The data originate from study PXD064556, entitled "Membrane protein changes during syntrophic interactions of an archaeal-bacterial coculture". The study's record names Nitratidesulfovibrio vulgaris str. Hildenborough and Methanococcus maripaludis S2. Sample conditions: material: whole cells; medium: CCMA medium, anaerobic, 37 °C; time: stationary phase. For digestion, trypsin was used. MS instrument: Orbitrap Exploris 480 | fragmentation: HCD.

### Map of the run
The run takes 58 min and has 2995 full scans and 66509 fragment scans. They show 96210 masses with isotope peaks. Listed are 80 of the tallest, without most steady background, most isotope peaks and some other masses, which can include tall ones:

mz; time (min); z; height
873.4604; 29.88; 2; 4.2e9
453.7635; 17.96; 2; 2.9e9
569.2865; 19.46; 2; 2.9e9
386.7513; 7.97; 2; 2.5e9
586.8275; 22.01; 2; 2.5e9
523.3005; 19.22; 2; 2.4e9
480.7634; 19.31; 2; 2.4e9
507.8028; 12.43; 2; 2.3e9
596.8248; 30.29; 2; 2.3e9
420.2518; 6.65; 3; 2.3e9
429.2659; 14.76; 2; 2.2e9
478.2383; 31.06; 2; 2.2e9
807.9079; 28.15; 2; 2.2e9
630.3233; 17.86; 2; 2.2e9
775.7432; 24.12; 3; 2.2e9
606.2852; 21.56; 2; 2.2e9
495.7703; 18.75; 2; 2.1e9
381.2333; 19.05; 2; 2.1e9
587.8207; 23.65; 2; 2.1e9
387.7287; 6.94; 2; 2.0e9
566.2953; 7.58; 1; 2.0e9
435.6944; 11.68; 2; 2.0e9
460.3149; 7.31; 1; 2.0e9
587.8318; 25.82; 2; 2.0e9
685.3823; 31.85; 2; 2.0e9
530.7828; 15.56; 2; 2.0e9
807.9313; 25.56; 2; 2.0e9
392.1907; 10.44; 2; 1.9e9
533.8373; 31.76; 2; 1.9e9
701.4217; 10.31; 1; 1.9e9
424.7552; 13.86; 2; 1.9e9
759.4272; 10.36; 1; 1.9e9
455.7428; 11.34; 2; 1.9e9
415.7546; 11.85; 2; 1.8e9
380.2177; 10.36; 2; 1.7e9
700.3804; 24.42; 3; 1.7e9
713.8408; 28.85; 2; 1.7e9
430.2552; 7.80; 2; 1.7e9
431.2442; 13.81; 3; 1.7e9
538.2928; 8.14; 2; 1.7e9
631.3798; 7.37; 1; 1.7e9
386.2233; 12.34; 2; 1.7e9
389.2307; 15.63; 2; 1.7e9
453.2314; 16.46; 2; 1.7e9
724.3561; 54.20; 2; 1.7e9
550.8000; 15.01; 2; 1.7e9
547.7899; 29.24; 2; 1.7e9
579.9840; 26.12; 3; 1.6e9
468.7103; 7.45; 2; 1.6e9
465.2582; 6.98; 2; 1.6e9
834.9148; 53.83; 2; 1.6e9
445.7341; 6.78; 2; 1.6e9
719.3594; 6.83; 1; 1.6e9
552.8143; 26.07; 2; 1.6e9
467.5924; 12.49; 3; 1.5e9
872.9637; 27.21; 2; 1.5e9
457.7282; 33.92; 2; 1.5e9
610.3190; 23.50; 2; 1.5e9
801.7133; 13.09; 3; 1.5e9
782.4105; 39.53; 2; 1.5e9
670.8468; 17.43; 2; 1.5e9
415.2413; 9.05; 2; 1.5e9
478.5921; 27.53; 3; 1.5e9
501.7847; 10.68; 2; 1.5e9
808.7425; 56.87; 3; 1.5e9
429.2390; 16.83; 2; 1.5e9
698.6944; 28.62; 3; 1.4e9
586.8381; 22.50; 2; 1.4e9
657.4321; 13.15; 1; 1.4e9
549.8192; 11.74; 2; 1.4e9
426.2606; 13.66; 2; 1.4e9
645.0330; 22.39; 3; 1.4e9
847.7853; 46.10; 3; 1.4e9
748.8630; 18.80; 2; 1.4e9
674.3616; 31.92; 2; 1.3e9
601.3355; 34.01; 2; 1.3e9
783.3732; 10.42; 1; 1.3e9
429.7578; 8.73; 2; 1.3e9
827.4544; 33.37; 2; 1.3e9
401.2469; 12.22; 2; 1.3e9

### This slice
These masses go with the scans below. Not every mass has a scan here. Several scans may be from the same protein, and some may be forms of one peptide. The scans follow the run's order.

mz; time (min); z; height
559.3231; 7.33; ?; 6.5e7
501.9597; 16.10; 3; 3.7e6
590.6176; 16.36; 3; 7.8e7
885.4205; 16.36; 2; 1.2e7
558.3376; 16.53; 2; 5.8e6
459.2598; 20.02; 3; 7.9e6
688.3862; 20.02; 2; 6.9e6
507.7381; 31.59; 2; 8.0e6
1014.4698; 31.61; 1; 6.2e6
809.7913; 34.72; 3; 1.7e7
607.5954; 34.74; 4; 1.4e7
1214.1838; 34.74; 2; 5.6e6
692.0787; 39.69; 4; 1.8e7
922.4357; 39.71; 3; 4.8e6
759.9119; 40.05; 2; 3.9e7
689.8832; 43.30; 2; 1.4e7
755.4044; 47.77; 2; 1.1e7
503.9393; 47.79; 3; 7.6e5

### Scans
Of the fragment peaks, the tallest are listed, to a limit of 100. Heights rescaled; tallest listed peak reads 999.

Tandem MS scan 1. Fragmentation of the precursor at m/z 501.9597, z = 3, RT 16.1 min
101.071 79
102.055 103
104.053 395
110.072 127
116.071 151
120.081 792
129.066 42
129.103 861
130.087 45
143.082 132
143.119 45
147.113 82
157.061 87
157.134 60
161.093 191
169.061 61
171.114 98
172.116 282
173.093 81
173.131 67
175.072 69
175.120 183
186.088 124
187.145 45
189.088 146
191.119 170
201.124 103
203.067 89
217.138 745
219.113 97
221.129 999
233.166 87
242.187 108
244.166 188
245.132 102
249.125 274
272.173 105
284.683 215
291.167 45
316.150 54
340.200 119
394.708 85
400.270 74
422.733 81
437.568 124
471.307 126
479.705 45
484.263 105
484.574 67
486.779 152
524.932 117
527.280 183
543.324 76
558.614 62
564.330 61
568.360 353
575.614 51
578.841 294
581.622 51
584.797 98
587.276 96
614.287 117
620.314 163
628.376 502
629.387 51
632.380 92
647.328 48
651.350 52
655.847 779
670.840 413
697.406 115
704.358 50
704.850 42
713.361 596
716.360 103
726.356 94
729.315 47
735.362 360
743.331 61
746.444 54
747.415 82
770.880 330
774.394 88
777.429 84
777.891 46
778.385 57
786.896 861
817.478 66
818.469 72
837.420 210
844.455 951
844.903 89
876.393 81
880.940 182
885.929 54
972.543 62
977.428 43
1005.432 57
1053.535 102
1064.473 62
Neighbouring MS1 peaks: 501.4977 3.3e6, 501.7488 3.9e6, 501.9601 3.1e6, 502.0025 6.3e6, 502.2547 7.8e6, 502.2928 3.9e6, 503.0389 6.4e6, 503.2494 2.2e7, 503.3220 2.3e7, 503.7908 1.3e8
Fragment assignments:
  147.113 y1
  632.380 y5
  747.415 y6
  844.455 y7
  422.733 y7^2
  972.543 y8
  486.779 y8^2
  543.324 y9^2
  578.841 y10^2
  628.376 y11^2
  249.125 b2
  129.103 y1-18
  130.087 y1-17
  221.129 a2
  316.150 internal-DTV
  102.055 E immonium
  120.081 F immonium
Peptide matches:
1. TFVALKPDTVERK (confidence 0.99)

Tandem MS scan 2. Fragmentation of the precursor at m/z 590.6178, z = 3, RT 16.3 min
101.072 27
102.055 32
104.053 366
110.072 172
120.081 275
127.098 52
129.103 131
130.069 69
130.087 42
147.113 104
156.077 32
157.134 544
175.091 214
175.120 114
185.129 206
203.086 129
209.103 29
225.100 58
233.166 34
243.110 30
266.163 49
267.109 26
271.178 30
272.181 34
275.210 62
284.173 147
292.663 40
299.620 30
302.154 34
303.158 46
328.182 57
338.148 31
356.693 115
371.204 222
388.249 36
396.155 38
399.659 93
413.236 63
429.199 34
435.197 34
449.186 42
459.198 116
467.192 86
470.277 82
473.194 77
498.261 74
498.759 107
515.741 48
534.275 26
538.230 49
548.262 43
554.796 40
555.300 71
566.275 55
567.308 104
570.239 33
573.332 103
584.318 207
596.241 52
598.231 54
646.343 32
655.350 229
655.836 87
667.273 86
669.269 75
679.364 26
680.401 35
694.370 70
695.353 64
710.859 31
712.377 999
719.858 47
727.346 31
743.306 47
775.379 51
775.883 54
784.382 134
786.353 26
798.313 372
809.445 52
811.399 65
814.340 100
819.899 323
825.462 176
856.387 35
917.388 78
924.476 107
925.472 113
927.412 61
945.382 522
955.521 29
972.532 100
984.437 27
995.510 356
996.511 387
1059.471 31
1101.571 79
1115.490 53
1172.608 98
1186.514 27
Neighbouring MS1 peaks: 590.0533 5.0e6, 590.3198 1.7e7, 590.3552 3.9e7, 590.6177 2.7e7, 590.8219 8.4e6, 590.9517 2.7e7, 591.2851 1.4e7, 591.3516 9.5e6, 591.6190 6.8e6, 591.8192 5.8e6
Fragment assignments:
  147.113 y1
  284.173 y2
  371.204 y3
  470.277 y4
  584.318 y5
  292.663 y5^2
  655.350 y6
  328.182 y6^2
  712.377 y7
  356.693 y7^2
  825.462 y8
  413.236 y8^2
  972.532 y9
  1101.571 y10
  1172.608 y11
  719.858 y13^2
  784.382 y14^2
  819.899 y15^2
  203.086 b2
  598.231 b5
  299.620 b5^2
  669.269 b6
  798.313 b7
  399.659 b7^2
  945.382 b8
  473.194 b8^2
  1115.490 b10
  1186.514 b11
  129.103 y1-18
  130.087 y1-17
  266.163 y2-18
  694.370 y7-18
  695.353 y7-17
  710.859 y13-18^2
  775.379 y14-18^2
  175.091 a2
  570.239 a5
  917.388 a8
  209.103 internal-HA
  225.100 internal-SH
  243.110 internal-GAN
  267.109 internal-EH
  338.148 internal-EHA
  396.155 internal-EEH
  467.192 internal-AEEH
  102.055 E immonium
  104.053 M immonium
  110.072 H immonium
  120.081 F immonium
  775.883 y14-18^2 13C
Peptide matches:
1. MAEEHAEFLGANVSHK (confidence 0.99)
Further peaks fit a co-eluting peptide: AIADEIYEKK/2 at m/z 590.32, with b2 185.129, y2 275.210, y5 680.401, y6 809.445, y7 924.476, y8 995.510

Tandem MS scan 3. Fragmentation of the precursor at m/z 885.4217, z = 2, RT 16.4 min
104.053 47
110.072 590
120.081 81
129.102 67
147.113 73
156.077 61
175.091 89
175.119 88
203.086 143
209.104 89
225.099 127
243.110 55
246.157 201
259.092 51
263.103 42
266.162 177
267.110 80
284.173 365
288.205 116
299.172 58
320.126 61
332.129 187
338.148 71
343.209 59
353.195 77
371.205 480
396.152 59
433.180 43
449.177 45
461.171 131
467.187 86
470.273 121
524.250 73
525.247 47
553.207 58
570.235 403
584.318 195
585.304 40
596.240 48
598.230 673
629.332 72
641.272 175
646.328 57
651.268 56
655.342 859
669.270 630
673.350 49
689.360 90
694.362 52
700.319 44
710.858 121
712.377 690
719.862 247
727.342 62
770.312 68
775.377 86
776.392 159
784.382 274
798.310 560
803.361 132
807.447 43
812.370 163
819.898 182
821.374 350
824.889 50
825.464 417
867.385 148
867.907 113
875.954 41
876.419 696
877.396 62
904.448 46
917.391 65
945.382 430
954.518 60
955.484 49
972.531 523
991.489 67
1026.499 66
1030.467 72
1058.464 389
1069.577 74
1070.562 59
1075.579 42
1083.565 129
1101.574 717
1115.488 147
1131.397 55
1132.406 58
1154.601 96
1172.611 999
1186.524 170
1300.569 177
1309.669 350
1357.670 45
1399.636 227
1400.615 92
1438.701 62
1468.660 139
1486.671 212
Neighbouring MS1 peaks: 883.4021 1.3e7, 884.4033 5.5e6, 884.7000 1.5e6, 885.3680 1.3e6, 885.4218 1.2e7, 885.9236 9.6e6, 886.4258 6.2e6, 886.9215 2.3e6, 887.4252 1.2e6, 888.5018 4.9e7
The same neutral mass as scan 2, in a different charge state and at about the same time. The peaks in common include scan 2's y7, y8, y9, y10, y11, y13^2, y14^2 and y15^2.
Fragment assignments:
  147.113 y1
  284.173 y2
  371.205 y3
  470.273 y4
  584.318 y5
  712.377 y7
  825.464 y8
  972.531 y9
  1101.574 y10
  1172.611 y11
  1309.669 y12
  1438.701 y13
  719.862 y13^2
  784.382 y14^2
  819.898 y15^2
  203.086 b2
  332.129 b3
  461.171 b4
  598.230 b5
  669.270 b6
  798.310 b7
  945.382 b8
  1058.464 b9
  1115.488 b10
  1186.524 b11
  1300.569 b12
  1399.636 b13
  700.319 b13^2
  1486.671 b14
  812.370 b15^2
  129.102 y1-18
  266.162 y2-18
  353.195 y3-18
  694.362 y7-18
  807.447 y8-18
  954.518 y9-18
  1083.565 y10-18
  1154.601 y11-18
  646.328 y12-18^2
  710.858 y13-18^2
  775.377 y14-18^2
  1468.660 b14-18
  803.361 b15-18^2
  175.091 a2
  433.180 a4
  570.235 a5
  641.272 a6
  770.312 a7
  917.391 a8
  1030.467 a9
  876.419 prec-18^2
  209.104 internal-HA
  225.099 internal-SH
  243.110 internal-GAN
  259.092 internal-EE
  267.110 internal-EH
  338.148 internal-EHA
  396.152 internal-EEH
  467.187 internal-AEEH
  104.053 M immonium
  110.072 H immonium
  120.081 F immonium
Peptide matches:
1. MAEEHAEFLGANVSHK (confidence 0.99)

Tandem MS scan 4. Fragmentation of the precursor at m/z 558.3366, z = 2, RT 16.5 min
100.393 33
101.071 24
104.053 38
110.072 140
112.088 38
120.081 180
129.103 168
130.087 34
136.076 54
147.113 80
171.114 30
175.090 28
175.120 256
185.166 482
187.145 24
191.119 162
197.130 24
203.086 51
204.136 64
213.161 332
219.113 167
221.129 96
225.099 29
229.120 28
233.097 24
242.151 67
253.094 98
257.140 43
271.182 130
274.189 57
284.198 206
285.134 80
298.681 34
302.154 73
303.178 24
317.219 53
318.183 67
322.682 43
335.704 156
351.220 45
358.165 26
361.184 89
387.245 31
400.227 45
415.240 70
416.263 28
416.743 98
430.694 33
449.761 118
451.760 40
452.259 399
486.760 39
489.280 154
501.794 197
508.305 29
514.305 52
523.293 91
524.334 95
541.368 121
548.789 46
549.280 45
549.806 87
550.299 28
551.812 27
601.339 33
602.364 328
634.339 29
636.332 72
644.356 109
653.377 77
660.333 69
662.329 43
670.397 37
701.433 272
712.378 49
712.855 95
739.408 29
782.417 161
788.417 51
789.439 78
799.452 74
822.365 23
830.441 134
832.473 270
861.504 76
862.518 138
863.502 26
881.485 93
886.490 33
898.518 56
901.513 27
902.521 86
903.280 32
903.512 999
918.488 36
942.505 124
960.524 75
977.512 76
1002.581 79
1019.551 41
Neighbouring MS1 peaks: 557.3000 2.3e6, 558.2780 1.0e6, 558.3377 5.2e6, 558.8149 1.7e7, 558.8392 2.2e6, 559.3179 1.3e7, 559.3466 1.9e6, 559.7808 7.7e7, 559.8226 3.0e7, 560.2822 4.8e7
Fragment assignments:
  175.120 y1
  361.184 y3
  489.280 y4
  602.364 y5
  701.433 y6
  351.220 y6^2
  832.473 y7
  416.743 y7^2
  903.512 y8
  452.259 y8^2
  1002.581 y9
  501.794 y9^2
  213.161 b2
  284.198 b3
  415.240 b4
  514.305 b5
  886.490 y8-17
  185.166 a2
  387.245 a4
  171.114 internal-VA
  175.090 internal-AM-28
  203.086 internal-AM
  302.154 internal-VAM
  104.053 M immonium
  112.088 R-17 immonium
Peptide matches:
1. IVAMVIKGER (confidence 0.99)
Further peaks fit a co-eluting peptide: AFVEEPLRR/2 at m/z 558.81, with b2 219.113, b3 318.183, y5 670.397, y7 898.518, b8 942.505

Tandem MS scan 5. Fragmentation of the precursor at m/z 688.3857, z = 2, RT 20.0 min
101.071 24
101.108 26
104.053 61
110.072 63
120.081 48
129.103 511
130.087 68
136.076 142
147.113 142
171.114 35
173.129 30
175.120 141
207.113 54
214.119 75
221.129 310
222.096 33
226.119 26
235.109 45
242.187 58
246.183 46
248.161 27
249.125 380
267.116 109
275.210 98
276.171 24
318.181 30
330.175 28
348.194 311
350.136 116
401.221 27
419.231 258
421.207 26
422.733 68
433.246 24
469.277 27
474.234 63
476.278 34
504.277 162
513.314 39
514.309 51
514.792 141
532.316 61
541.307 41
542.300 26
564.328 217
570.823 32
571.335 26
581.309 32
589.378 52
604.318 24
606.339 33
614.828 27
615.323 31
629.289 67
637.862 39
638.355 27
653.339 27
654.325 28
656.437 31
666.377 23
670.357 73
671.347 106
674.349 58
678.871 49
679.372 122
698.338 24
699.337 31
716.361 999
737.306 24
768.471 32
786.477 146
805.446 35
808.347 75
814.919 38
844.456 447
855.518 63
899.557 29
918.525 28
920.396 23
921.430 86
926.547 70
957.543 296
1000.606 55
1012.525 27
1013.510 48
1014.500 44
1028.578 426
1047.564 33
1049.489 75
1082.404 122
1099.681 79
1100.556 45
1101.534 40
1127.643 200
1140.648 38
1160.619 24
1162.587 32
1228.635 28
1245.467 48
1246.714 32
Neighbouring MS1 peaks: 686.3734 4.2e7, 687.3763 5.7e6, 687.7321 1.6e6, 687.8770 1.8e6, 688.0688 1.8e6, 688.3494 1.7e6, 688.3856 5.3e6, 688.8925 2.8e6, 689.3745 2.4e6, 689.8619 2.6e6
Against scan 1, the neutral mass is about 128.10 Da lighter. Recurring here: scan 1's b2. Moved by the same mass, divided by the ion's charge: scan 1's y5 to 504.277 (y4 here), y7 to 716.361 (y6 here), y8 to 844.456 (y7 here), y8^2 to 422.733 (y7^2 here), y10^2 to 514.792 (y9^2 here).
Fragment assignments:
  175.120 y1
  504.277 y4
  716.361 y6
  844.456 y7
  422.733 y7^2
  957.543 y8
  1028.578 y9
  514.792 y9^2
  1127.643 y10
  564.328 y10^2
  637.862 y11^2
  249.125 b2
  348.194 b3
  419.231 b4
  532.316 b5
  699.337 y6-17
  401.221 b4-18
  514.309 b5-18
  221.129 a2
  171.114 internal-VA
  242.187 internal-LK
  318.181 internal-FVA
  101.108 K immonium
  120.081 F immonium
Peptide matches:
1. TFVALKPDTVER (confidence 0.99)

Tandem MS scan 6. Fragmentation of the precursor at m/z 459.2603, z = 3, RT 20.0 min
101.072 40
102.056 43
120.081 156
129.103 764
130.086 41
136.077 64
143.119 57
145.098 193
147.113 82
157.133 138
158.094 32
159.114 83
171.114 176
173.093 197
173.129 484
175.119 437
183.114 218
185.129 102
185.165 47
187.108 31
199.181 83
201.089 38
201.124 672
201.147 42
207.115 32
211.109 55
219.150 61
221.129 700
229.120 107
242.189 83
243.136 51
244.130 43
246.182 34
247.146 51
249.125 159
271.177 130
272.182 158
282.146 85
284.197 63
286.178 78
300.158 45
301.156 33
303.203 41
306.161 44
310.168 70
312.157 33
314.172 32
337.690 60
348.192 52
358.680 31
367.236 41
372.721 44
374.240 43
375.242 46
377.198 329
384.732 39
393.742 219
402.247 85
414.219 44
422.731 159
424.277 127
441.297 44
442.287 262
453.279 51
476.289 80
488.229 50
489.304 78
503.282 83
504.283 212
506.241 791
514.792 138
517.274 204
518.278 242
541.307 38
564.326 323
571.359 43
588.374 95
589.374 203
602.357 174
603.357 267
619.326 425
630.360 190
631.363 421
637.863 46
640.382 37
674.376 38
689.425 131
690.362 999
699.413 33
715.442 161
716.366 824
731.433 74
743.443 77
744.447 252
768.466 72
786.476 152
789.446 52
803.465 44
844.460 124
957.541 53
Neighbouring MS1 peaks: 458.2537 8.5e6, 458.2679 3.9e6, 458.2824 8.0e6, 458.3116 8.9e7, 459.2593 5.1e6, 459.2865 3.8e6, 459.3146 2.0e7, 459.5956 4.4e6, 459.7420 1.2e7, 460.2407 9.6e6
The same neutral mass as scan 5, at another charge and at about the same time. Recurring here: that scan's y4, y6, y7, y7^2, y8, y9^2, y10^2 and y11^2.
Fragment assignments:
  175.119 y1
  504.283 y4
  716.366 y6
  358.680 y6^2
  844.460 y7
  422.731 y7^2
  957.541 y8
  514.792 y9^2
  564.326 y10^2
  637.863 y11^2
  249.125 b2
  348.192 b3
  158.094 y1-17
  244.130 y4-17^2
  301.156 y5-18^2
  414.219 y7-17^2
  221.129 a2
  284.197 internal-VAL
  102.056 E immonium
  120.081 F immonium
Peptide matches:
1. TFVALKPDTVER (confidence 0.99)
Further peaks fit a co-eluting peptide: KFVTLPTVDKVK/3 at m/z 458.95, with y1 147.113, y2 246.182, b3 375.242, b4 476.289, y4 489.304, y5 588.374, b5 589.374, y6 689.425, y7 786.476

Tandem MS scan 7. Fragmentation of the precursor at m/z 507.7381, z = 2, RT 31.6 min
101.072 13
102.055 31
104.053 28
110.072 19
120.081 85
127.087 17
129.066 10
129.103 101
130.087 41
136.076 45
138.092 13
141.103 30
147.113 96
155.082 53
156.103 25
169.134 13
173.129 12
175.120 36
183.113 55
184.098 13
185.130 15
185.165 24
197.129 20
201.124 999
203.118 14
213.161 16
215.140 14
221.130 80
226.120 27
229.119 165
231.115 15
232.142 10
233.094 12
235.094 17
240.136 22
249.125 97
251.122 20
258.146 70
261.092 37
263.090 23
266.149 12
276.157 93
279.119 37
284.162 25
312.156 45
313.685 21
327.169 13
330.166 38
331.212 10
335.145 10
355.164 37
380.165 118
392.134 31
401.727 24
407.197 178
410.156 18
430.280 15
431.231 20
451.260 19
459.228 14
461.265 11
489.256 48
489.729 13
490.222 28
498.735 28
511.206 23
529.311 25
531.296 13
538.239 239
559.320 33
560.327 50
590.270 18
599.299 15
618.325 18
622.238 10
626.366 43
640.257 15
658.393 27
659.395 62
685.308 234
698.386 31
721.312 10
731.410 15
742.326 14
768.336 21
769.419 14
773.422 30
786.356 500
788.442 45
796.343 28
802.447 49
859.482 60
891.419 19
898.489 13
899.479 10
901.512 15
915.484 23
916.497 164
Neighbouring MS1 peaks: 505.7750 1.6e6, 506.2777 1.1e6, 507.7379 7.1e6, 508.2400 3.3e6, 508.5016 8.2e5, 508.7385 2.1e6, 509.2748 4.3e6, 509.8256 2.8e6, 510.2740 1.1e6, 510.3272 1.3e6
Fragment assignments:
  147.113 y1
  276.157 y2
  407.197 y3
  538.239 y4
  685.308 y5
  786.356 y6
  229.119 b2
  330.166 b3
  129.103 y1-18
  130.087 y1-17
  258.146 y2-18
  312.156 b3-18
  459.228 b4-18
  590.270 b5-18
  721.312 b6-18
  201.124 a2
  498.735 prec-18^2
  197.129 internal-LT-18
  215.140 internal-LT
  221.130 internal-TF-28
  231.115 internal-TF-18
  235.094 internal-MM-28
  249.125 internal-TF
  251.122 internal-FM-28
  261.092 internal-ME
  263.090 internal-MM
  279.119 internal-FM
  380.165 internal-TFM
  392.134 internal-MME
  410.156 internal-FMM
  511.206 internal-TFMM
  102.055 E immonium
  104.053 M immonium
  120.081 F immonium
Peptide matches:
1. DLTFMMEK (confidence 0.99)

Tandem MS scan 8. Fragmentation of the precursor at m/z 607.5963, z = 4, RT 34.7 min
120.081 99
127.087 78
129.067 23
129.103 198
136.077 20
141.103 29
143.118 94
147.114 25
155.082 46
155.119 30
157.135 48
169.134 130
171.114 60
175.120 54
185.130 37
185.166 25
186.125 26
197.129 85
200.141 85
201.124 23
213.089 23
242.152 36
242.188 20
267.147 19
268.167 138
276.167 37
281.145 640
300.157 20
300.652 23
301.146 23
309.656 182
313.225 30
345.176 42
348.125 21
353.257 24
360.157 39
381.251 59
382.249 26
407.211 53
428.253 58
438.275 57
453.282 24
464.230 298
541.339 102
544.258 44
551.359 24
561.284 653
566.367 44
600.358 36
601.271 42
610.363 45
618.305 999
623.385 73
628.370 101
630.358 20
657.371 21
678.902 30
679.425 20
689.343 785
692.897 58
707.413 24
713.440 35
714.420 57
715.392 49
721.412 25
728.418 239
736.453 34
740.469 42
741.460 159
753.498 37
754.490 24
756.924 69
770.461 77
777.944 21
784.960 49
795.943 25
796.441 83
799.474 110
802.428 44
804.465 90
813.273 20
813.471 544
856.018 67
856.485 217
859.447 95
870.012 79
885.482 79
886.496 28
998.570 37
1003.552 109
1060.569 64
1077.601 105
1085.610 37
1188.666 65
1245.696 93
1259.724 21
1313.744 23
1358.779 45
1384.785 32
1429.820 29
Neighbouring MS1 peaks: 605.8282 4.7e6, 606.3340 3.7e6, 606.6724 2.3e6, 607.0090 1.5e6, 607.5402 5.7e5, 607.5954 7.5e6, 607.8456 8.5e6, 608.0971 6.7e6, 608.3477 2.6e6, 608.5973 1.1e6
Fragment assignments:
  175.120 y1
  276.167 y2
  407.211 y3
  464.230 y4
  561.284 y5
  281.145 y5^2
  618.305 y6
  309.656 y6^2
  689.343 y7
  345.176 y7^2
  802.428 y8
  859.447 y9
  242.188 b2
  313.225 b3
  428.253 b4
  541.339 b5
  628.370 b6
  741.460 b7
  856.485 b8
  1003.552 b9
  1060.569 b10
  1188.666 b11
  1384.785 b13
  692.897 b13^2
  728.418 b14^2
  784.960 b15^2
  813.471 b16^2
  870.012 b17^2
  544.258 y5-17
  300.652 y6-18^2
  301.146 y6-17^2
  610.363 b6-18
  804.465 b16-18^2
  127.087 internal-GP-28
  129.067 internal-AG
  143.118 internal-VA-28
  155.082 internal-GP
  157.135 internal-IA-28
  169.134 internal-PV-28
  171.114 internal-VA
  185.130 internal-IA
  186.125 internal-GK
  197.129 internal-PV
  201.124 internal-LS
  242.152 internal-ALG
  268.167 internal-PVA
  300.157 internal-IAD
  381.251 internal-PVAL
  382.249 internal-GKPV
  438.275 internal-PVALG
  551.359 internal-PVALGI
  120.081 F immonium
Peptide matches:
1. KIADLSLDFGKPVALGIAGPGMTR (confidence 0.99)

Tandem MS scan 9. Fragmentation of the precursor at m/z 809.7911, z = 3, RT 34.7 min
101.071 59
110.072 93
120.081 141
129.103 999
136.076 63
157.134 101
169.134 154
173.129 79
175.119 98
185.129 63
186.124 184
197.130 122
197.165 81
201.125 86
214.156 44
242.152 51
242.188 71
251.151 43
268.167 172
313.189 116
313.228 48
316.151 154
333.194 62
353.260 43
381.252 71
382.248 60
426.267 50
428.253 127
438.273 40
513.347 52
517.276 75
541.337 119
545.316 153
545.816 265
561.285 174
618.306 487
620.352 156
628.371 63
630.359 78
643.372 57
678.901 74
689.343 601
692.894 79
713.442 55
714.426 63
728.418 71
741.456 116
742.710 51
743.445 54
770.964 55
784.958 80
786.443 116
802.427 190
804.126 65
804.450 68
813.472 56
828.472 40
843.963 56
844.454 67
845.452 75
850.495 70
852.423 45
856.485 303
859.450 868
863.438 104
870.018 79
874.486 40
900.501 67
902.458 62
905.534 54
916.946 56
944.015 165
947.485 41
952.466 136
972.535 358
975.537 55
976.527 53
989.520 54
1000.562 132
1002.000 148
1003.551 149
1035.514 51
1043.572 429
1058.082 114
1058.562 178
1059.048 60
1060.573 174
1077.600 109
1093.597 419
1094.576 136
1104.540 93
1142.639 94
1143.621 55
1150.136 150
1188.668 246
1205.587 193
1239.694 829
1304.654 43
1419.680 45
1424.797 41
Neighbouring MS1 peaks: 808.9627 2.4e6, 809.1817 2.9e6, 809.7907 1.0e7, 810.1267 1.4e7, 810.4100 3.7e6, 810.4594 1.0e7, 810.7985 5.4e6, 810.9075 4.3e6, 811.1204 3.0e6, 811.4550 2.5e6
The same neutral mass as scan 8, in a different charge state and at about the same time. The peaks in common include scan 8's b16^2, b17^2, y1, y5, y6, y7, y8 and y9.
Fragment assignments:
  175.119 y1
  561.285 y5
  618.306 y6
  689.343 y7
  802.427 y8
  859.450 y9
  972.535 y10
  1043.572 y11
  1142.639 y12
  1239.694 y13
  620.352 y13^2
  1424.797 y15
  786.443 y16^2
  843.963 y17^2
  900.501 y18^2
  944.015 y19^2
  1000.562 y20^2
  1058.082 y21^2
  1093.597 y22^2
  1150.136 y23^2
  242.188 b2
  313.228 b3
  428.253 b4
  541.337 b5
  628.371 b6
  741.456 b7
  856.485 b8
  1003.551 b9
  1060.573 b10
  1188.668 b11
  643.372 b12^2
  692.894 b13^2
  728.418 b14^2
  784.958 b15^2
  813.472 b16^2
  870.018 b17^2
  905.534 b18^2
  157.134 internal-IA-28
  169.134 internal-PV-28
  185.129 internal-IA
  186.124 internal-GK
  197.130 internal-PV
  242.152 internal-ALG
  268.167 internal-PVA
  333.194 internal-FGK
  381.252 internal-PVAL
  382.248 internal-GKPV
  438.273 internal-PVALG
  120.081 F immonium
Peptide matches:
1. KIADLSLDFGKPVALGIAGPGMTR (confidence 0.99)
Further peaks fit a co-eluting peptide: SLDVTDDMLIEVNR/2 at m/z 810.41, with b2 201.125, b3 316.151, y4 517.276, y5 630.359, y6 743.445, y7 874.486, y8 989.520, y9 1104.540, y10 1205.587, y11 1304.654, y12 1419.680

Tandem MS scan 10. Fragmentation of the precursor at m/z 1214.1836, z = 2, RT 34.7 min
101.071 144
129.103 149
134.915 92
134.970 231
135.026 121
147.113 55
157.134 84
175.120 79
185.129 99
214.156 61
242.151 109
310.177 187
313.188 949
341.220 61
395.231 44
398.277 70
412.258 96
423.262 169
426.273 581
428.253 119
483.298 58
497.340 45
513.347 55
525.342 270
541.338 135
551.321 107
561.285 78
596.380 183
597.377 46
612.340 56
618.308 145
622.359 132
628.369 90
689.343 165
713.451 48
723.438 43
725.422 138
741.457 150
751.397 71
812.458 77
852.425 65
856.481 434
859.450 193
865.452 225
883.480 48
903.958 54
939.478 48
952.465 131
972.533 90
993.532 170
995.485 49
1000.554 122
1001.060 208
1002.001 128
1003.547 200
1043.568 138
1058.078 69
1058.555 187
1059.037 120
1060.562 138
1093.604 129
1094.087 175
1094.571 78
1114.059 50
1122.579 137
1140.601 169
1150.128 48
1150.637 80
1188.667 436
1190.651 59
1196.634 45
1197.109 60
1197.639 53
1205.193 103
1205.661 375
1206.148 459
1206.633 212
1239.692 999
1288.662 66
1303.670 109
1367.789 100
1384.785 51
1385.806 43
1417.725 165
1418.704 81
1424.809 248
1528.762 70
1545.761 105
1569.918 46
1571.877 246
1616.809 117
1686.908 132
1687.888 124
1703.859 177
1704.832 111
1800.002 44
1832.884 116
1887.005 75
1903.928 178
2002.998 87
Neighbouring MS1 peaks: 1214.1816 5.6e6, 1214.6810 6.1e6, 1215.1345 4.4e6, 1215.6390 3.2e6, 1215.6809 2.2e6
The same neutral mass as scan 9, in a different charge state and at about the same time. The peaks in common include scan 9's y10, y11, y13, y15, y20^2, y21^2, y22^2 and y23^2.
Fragment assignments:
  175.120 y1
  561.285 y5
  618.308 y6
  689.343 y7
  859.450 y9
  972.533 y10
  1043.568 y11
  1239.692 y13
  1367.789 y14
  1424.809 y15
  1571.877 y16
  1686.908 y17
  1800.002 y18
  1887.005 y19
  1000.554 y20^2
  1058.078 y21^2
  1093.604 y22^2
  1150.128 y23^2
  428.253 b4
  541.338 b5
  628.369 b6
  741.457 b7
  856.481 b8
  1003.547 b9
  1060.562 b10
  1188.667 b11
  1384.785 b13
  723.438 b7-18
  1205.661 prec-17^2
  242.151 internal-ALG
  341.220 internal-VALG
  1001.060 y20^2 13C
  1150.637 y23^2 13C
Peptide matches:
1. KIADLSLDFGKPVALGIAGPGMTR (confidence 0.99)

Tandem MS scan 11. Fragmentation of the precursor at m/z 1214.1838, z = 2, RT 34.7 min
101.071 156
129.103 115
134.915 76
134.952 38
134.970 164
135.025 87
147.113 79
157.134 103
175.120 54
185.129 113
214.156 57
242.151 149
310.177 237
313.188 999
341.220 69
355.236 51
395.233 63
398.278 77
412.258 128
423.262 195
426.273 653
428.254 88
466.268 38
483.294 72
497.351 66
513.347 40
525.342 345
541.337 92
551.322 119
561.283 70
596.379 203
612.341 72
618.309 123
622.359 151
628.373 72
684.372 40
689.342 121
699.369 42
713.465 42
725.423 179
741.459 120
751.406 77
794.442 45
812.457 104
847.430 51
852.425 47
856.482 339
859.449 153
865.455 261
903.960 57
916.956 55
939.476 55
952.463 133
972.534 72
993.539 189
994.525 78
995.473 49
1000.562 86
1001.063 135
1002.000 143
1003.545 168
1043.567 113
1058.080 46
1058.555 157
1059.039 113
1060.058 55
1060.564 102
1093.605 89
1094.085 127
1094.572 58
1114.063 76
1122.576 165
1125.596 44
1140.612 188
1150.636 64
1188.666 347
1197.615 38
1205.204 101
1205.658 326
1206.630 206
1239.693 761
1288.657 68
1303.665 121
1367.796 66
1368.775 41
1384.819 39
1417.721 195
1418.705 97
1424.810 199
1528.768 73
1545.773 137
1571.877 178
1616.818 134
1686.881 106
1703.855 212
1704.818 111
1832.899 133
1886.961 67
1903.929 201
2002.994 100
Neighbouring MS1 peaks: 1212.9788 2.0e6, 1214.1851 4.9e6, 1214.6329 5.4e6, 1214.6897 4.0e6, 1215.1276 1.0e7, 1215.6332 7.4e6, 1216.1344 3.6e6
Same precursor as scan 10 and at about the same time. Recurring here: that scan's y13, y14, y15, y16, y17, y20^2, y21^2 and y22^2.
Fragment assignments:
  175.120 y1
  561.283 y5
  618.309 y6
  689.342 y7
  859.449 y9
  972.534 y10
  1043.567 y11
  1239.693 y13
  1367.796 y14
  1424.810 y15
  1571.877 y16
  1686.881 y17
  1000.562 y20^2
  1058.080 y21^2
  1093.605 y22^2
  428.254 b4
  541.337 b5
  628.373 b6
  741.459 b7
  856.482 b8
  1003.545 b9
  1060.564 b10
  1188.666 b11
  1125.596 y12-17
  684.372 b13-17^2
  1205.658 prec-17^2
  242.151 internal-ALG
  341.220 internal-VALG
  355.236 internal-ALGI
  1001.063 y20^2 13C
Peptide matches:
1. KIADLSLDFGKPVALGIAGPGMTR (confidence 0.99)

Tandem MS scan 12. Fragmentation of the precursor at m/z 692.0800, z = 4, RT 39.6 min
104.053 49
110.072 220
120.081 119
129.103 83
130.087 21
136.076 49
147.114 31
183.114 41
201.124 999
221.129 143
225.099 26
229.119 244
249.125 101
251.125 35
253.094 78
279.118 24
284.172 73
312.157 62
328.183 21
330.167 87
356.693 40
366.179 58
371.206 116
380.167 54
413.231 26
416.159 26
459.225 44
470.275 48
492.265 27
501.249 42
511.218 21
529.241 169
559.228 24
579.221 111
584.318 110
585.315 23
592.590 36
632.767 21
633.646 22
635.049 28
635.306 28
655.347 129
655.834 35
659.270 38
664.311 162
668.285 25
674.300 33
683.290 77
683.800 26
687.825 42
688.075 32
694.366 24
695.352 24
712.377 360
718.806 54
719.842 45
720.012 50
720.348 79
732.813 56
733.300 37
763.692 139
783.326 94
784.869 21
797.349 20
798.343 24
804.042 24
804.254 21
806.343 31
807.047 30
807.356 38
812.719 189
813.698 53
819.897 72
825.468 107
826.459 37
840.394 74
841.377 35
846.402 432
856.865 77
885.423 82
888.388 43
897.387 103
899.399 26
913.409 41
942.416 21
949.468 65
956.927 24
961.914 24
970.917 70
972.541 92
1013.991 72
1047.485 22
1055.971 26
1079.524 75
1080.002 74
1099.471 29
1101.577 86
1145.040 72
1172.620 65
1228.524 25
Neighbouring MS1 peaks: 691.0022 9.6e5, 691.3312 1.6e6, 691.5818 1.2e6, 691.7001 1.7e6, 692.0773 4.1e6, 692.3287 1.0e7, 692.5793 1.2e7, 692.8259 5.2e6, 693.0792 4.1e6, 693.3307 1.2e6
Compared with scan 2, the neutral mass is about 995.46 Da heavier. Shared peaks include that scan's y7, y7^2, y8, y8^2, y9, y10, y11 and y15^2. Moved by the same mass, divided by the ion's charge: scan 2's b5^2 to 797.349 (b13^2 here), b7^2 to 897.387 (b15^2 here), b8^2 to 970.917 (b16^2 here).
Fragment assignments:
  147.114 y1
  284.172 y2
  371.206 y3
  470.275 y4
  584.318 y5
  655.347 y6
  328.183 y6^2
  712.377 y7
  356.693 y7^2
  825.468 y8
  413.231 y8^2
  972.541 y9
  1101.577 y10
  1172.620 y11
  819.897 y15^2
  885.423 y16^2
  949.468 y17^2
  1013.991 y18^2
  1079.524 y19^2
  720.012 y19^3
  1145.040 y20^2
  763.692 y20^3
  812.719 y21^3
  846.402 y22^3
  635.049 y22^4
  229.119 b2
  330.167 b3
  797.349 b13^2
  897.387 b15^2
  970.917 b16^2
  1055.971 b18^2
  129.103 y1-18
  130.087 y1-17
  694.366 y7-18
  695.352 y7-17
  312.157 b3-18
  459.225 b4-18
  888.388 b15-18^2
  961.914 b16-18^2
  201.124 a2
  687.825 prec-17^4
  221.129 internal-TF-28
  225.099 internal-SH
  249.125 internal-TF
  251.125 internal-FM-28
  279.118 internal-FM
  380.167 internal-TFM
  104.053 M immonium
  110.072 H immonium
  120.081 F immonium
  635.306 y22^4 13C
  688.075 prec-17^4 13C
  720.348 y19^3 13C
Peptide matches:
1. DLTFMMEKMAEEHAEFLGANVSHK (confidence 0.99)

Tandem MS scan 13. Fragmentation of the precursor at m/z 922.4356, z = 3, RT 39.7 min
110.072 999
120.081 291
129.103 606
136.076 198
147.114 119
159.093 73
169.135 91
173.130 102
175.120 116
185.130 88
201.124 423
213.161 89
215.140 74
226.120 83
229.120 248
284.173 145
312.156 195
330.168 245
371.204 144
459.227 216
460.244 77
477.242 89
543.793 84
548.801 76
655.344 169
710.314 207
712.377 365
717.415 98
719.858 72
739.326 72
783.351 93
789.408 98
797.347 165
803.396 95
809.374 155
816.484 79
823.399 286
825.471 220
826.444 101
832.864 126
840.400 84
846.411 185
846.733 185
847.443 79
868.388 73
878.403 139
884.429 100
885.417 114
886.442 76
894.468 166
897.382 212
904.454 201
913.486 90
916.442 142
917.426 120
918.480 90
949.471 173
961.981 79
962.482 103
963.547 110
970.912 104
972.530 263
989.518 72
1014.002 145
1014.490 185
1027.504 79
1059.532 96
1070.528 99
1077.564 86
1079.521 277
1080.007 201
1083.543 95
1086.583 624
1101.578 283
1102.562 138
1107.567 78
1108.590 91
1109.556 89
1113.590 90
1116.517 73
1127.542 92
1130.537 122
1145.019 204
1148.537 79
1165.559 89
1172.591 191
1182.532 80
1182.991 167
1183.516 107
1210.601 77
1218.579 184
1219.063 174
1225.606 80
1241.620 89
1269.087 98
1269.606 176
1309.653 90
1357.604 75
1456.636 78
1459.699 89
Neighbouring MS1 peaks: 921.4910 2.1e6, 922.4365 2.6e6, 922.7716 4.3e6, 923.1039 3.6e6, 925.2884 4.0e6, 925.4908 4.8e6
The same neutral mass as scan 12, in a different charge state and at about the same time. Shared peaks include scan 12's y8, y9, y10, y16^2, y17^2, y18^2, y19^2 and y20^2.
Fragment assignments:
  147.114 y1
  284.173 y2
  371.204 y3
  655.344 y6
  712.377 y7
  825.471 y8
  972.530 y9
  1101.578 y10
  1172.591 y11
  1309.653 y12
  719.858 y13^2
  885.417 y16^2
  949.471 y17^2
  1014.002 y18^2
  1079.521 y19^2
  1145.019 y20^2
  1218.579 y21^2
  1269.087 y22^2
  229.120 b2
  330.168 b3
  477.242 b4
  739.326 b6
  1456.636 b12
  797.347 b13^2
  832.864 b14^2
  897.382 b15^2
  970.912 b16^2
  129.103 y1-18
  1083.543 y10-18
  312.156 b3-18
  459.227 b4-18
  201.124 a2
  916.442 prec-18^3
  215.140 internal-LT
  110.072 H immonium
  120.081 F immonium
Peptide matches:
1. DLTFMMEKMAEEHAEFLGANVSHK (confidence 0.99)

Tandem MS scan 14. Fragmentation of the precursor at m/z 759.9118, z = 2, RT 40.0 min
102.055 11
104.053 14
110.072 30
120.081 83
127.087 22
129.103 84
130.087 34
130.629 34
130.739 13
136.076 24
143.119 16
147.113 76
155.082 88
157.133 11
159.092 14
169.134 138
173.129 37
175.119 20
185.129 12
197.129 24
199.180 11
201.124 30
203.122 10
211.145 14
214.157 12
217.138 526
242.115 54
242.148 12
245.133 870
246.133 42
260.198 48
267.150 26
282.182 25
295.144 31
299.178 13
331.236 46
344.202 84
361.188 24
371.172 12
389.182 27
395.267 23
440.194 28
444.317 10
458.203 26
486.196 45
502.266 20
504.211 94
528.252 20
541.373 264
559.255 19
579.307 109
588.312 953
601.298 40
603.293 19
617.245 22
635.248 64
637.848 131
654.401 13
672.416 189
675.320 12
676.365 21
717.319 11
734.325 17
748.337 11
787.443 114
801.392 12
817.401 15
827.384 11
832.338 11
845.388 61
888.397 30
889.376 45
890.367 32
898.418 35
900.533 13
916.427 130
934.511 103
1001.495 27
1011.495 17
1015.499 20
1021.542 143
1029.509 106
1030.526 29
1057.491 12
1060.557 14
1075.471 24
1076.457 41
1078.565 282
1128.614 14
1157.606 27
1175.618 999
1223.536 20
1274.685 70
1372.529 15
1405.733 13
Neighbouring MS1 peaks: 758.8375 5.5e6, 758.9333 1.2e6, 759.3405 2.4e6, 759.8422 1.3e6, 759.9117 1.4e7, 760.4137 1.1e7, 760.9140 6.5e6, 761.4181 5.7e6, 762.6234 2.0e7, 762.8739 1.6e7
Fragment assignments:
  147.113 y1
  260.198 y2
  331.236 y3
  444.317 y4
  541.373 y5
  672.416 y6
  787.443 y7
  934.511 y8
  1021.542 y9
  1078.565 y10
  1175.618 y11
  588.312 y11^2
  1274.685 y12
  637.848 y12^2
  1405.733 y13
  245.133 b2
  344.202 b3
  129.103 y1-18
  130.087 y1-17
  502.266 y9-18^2
  1060.557 y10-18
  1157.606 y11-18
  579.307 y11-18^2
  1057.491 b10-18
  217.138 a2
  127.087 internal-PG-28
  155.082 internal-PG
  157.133 internal-LA-28
  169.134 internal-VP-28
  185.129 internal-LA
  197.129 internal-VP
  211.145 internal-PL
  242.115 internal-PGS
  282.182 internal-PLA
  389.182 internal-PGSF
  395.267 internal-PLAI
  504.211 internal-PGSFD
  635.248 internal-PGSFDM
  104.053 M immonium
  120.081 F immonium
Peptide matches:
1. IMVPGSFDMPLAIK (confidence 0.99)

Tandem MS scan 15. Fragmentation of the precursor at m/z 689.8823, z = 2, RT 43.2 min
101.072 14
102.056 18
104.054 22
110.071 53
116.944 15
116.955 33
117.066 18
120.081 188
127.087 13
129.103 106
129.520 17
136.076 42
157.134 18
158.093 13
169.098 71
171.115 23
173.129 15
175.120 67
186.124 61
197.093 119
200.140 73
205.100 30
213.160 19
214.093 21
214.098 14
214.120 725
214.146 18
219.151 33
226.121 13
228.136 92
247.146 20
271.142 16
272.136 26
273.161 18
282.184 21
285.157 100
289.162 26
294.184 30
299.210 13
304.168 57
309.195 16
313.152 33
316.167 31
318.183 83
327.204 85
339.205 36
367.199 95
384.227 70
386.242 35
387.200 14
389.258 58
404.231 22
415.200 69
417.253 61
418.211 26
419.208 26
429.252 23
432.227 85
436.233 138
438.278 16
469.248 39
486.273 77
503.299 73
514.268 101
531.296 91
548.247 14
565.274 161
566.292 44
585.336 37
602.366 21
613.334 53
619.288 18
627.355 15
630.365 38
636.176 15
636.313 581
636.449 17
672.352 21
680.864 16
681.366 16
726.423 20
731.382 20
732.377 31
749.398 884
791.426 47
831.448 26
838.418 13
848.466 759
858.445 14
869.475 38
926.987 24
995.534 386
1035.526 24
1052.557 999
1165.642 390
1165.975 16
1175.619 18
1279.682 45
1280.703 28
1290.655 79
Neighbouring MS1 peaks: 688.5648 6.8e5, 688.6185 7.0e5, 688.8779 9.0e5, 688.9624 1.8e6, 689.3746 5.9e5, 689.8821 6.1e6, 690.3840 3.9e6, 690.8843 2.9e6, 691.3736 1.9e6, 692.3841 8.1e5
Fragment assignments:
  175.120 y1
  289.162 y2
  436.233 y3
  565.274 y4
  636.313 y5
  749.398 y6
  848.466 y7
  995.534 y8
  1052.557 y9
  1165.642 y10
  1279.682 y11
  214.120 b2
  327.204 b3
  384.227 b4
  531.296 b5
  630.365 b6
  158.093 y1-17
  272.136 y2-17
  419.208 y3-17
  548.247 y4-17
  619.288 y5-17
  731.382 y6-18
  732.377 y6-17
  1035.526 y9-17
  197.093 b2-17
  309.195 b3-18
  367.199 b4-17
  514.268 b5-17
  613.334 b6-17
  726.423 b7-17
  186.124 a2
  299.210 a3
  503.299 a5
  602.366 a6
  681.366 prec-17^2
  171.115 internal-LG
  200.140 internal-NL-28
  205.100 internal-GF
  213.160 internal-VI
  219.151 internal-FV-28
  228.136 internal-NL
  247.146 internal-FV
  285.157 internal-NLG
  304.168 internal-GFV
  318.183 internal-LGF
  417.253 internal-LGFV
  432.227 internal-NLGF
  102.056 E immonium
  120.081 F immonium
Peptide matches:
1. VNLGFVIAEFNR (confidence 0.99)

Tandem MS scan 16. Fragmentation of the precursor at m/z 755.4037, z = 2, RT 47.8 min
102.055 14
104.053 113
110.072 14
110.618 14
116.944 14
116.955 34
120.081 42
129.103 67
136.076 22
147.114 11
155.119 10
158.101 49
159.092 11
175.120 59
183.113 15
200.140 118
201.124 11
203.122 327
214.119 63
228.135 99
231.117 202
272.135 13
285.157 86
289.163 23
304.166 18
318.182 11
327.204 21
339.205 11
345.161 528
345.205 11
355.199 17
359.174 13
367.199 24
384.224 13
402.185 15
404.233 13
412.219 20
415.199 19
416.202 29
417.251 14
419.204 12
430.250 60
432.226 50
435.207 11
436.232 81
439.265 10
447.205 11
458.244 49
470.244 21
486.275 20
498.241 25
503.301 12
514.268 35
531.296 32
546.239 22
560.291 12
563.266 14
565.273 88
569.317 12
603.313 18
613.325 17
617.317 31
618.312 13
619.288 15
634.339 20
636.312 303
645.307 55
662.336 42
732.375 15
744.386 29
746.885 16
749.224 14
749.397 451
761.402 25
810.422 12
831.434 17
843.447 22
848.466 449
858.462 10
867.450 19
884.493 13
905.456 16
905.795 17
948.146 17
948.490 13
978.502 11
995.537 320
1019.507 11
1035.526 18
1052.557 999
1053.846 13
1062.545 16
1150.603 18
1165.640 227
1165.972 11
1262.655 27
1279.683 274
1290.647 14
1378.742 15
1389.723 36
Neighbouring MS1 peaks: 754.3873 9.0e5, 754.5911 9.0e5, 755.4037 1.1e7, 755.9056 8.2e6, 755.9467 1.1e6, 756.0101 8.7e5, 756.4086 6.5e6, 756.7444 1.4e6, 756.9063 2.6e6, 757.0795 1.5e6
Relative to scan 15, this peptide measures about 131.04 Da heavier. The peaks in common include scan 15's y4, y5, y6, y7, y8, y9, y10 and y11. Shifted by that mass: scan 15's b2 to 345.161 (b3 here), b3 to 458.244 (b4 here), b5 to 662.336 (b6 here), b6 to 761.402 (b7 here).
Fragment assignments:
  175.120 y1
  289.163 y2
  436.232 y3
  565.273 y4
  636.312 y5
  749.397 y6
  848.466 y7
  995.537 y8
  1052.557 y9
  1165.640 y10
  1279.683 y11
  1378.742 y12
  231.117 b2
  345.161 b3
  458.244 b4
  662.336 b6
  761.402 b7
  272.135 y2-17
  419.204 y3-17
  619.288 y5-17
  732.375 y6-17
  831.434 y7-17
  978.502 y8-17
  1035.526 y9-17
  1262.655 y11-17
  498.241 b5-17
  645.307 b6-17
  203.122 a2
  430.250 a4
  634.339 a6
  746.885 prec-17^2
  200.140 internal-NL-28
  214.119 internal-VN
  228.135 internal-NL
  285.157 internal-NLG
  304.166 internal-GFV
  318.182 internal-LGF
  327.204 internal-VNL
  384.224 internal-VNLG
  417.251 internal-LGFV
  432.226 internal-NLGF
  102.055 E immonium
  104.053 M immonium
  120.081 F immonium
Peptide matches:
1. MVNLGFVIAEFNR (confidence 0.99)

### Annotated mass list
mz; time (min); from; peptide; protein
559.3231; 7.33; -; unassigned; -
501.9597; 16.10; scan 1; TFVALKPDTVERK; ndk
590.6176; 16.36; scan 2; MAEEHAEFLGANVSHK; ribH
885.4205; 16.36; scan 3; MAEEHAEFLGANVSHK; ribH
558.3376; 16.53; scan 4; IVAMVIKGER; ndk
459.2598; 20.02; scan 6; TFVALKPDTVER; ndk
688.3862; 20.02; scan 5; TFVALKPDTVER; ndk
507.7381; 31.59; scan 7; DLTFMMEK; ribH
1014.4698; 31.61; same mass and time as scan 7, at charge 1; DLTFMMEK; ribH
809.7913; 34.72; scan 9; KIADLSLDFGKPVALGIAGPGMTR; ribH
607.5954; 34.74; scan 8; KIADLSLDFGKPVALGIAGPGMTR; ribH
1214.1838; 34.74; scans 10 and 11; KIADLSLDFGKPVALGIAGPGMTR; ribH
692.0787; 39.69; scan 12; DLTFMMEKMAEEHAEFLGANVSHK; ribH
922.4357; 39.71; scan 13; DLTFMMEKMAEEHAEFLGANVSHK; ribH
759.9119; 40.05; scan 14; IMVPGSFDMPLAIK; ribH
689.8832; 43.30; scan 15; VNLGFVIAEFNR; ribH
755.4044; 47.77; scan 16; MVNLGFVIAEFNR; ribH
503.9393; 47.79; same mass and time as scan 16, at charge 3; MVNLGFVIAEFNR; ribH

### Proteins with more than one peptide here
- Scans 1, 4, 5 and 6: 3 peptides of Nucleoside diphosphate kinase (ndk, Q6M0I7, Methanococcus maripaludis). These scans cover residues 4-16 and 70-79 of its 133 residues.
- Scans 2, 3, 7, 8, 9, 10, 11, 12, 13, 14, 15 and 16: 7 peptides of 6,7-dimethyl-8-ribityllumazine synthase (ribH, P61730, Methanococcus maripaludis). These scans cover residues 1-51 and 86-109 of its 137 residues.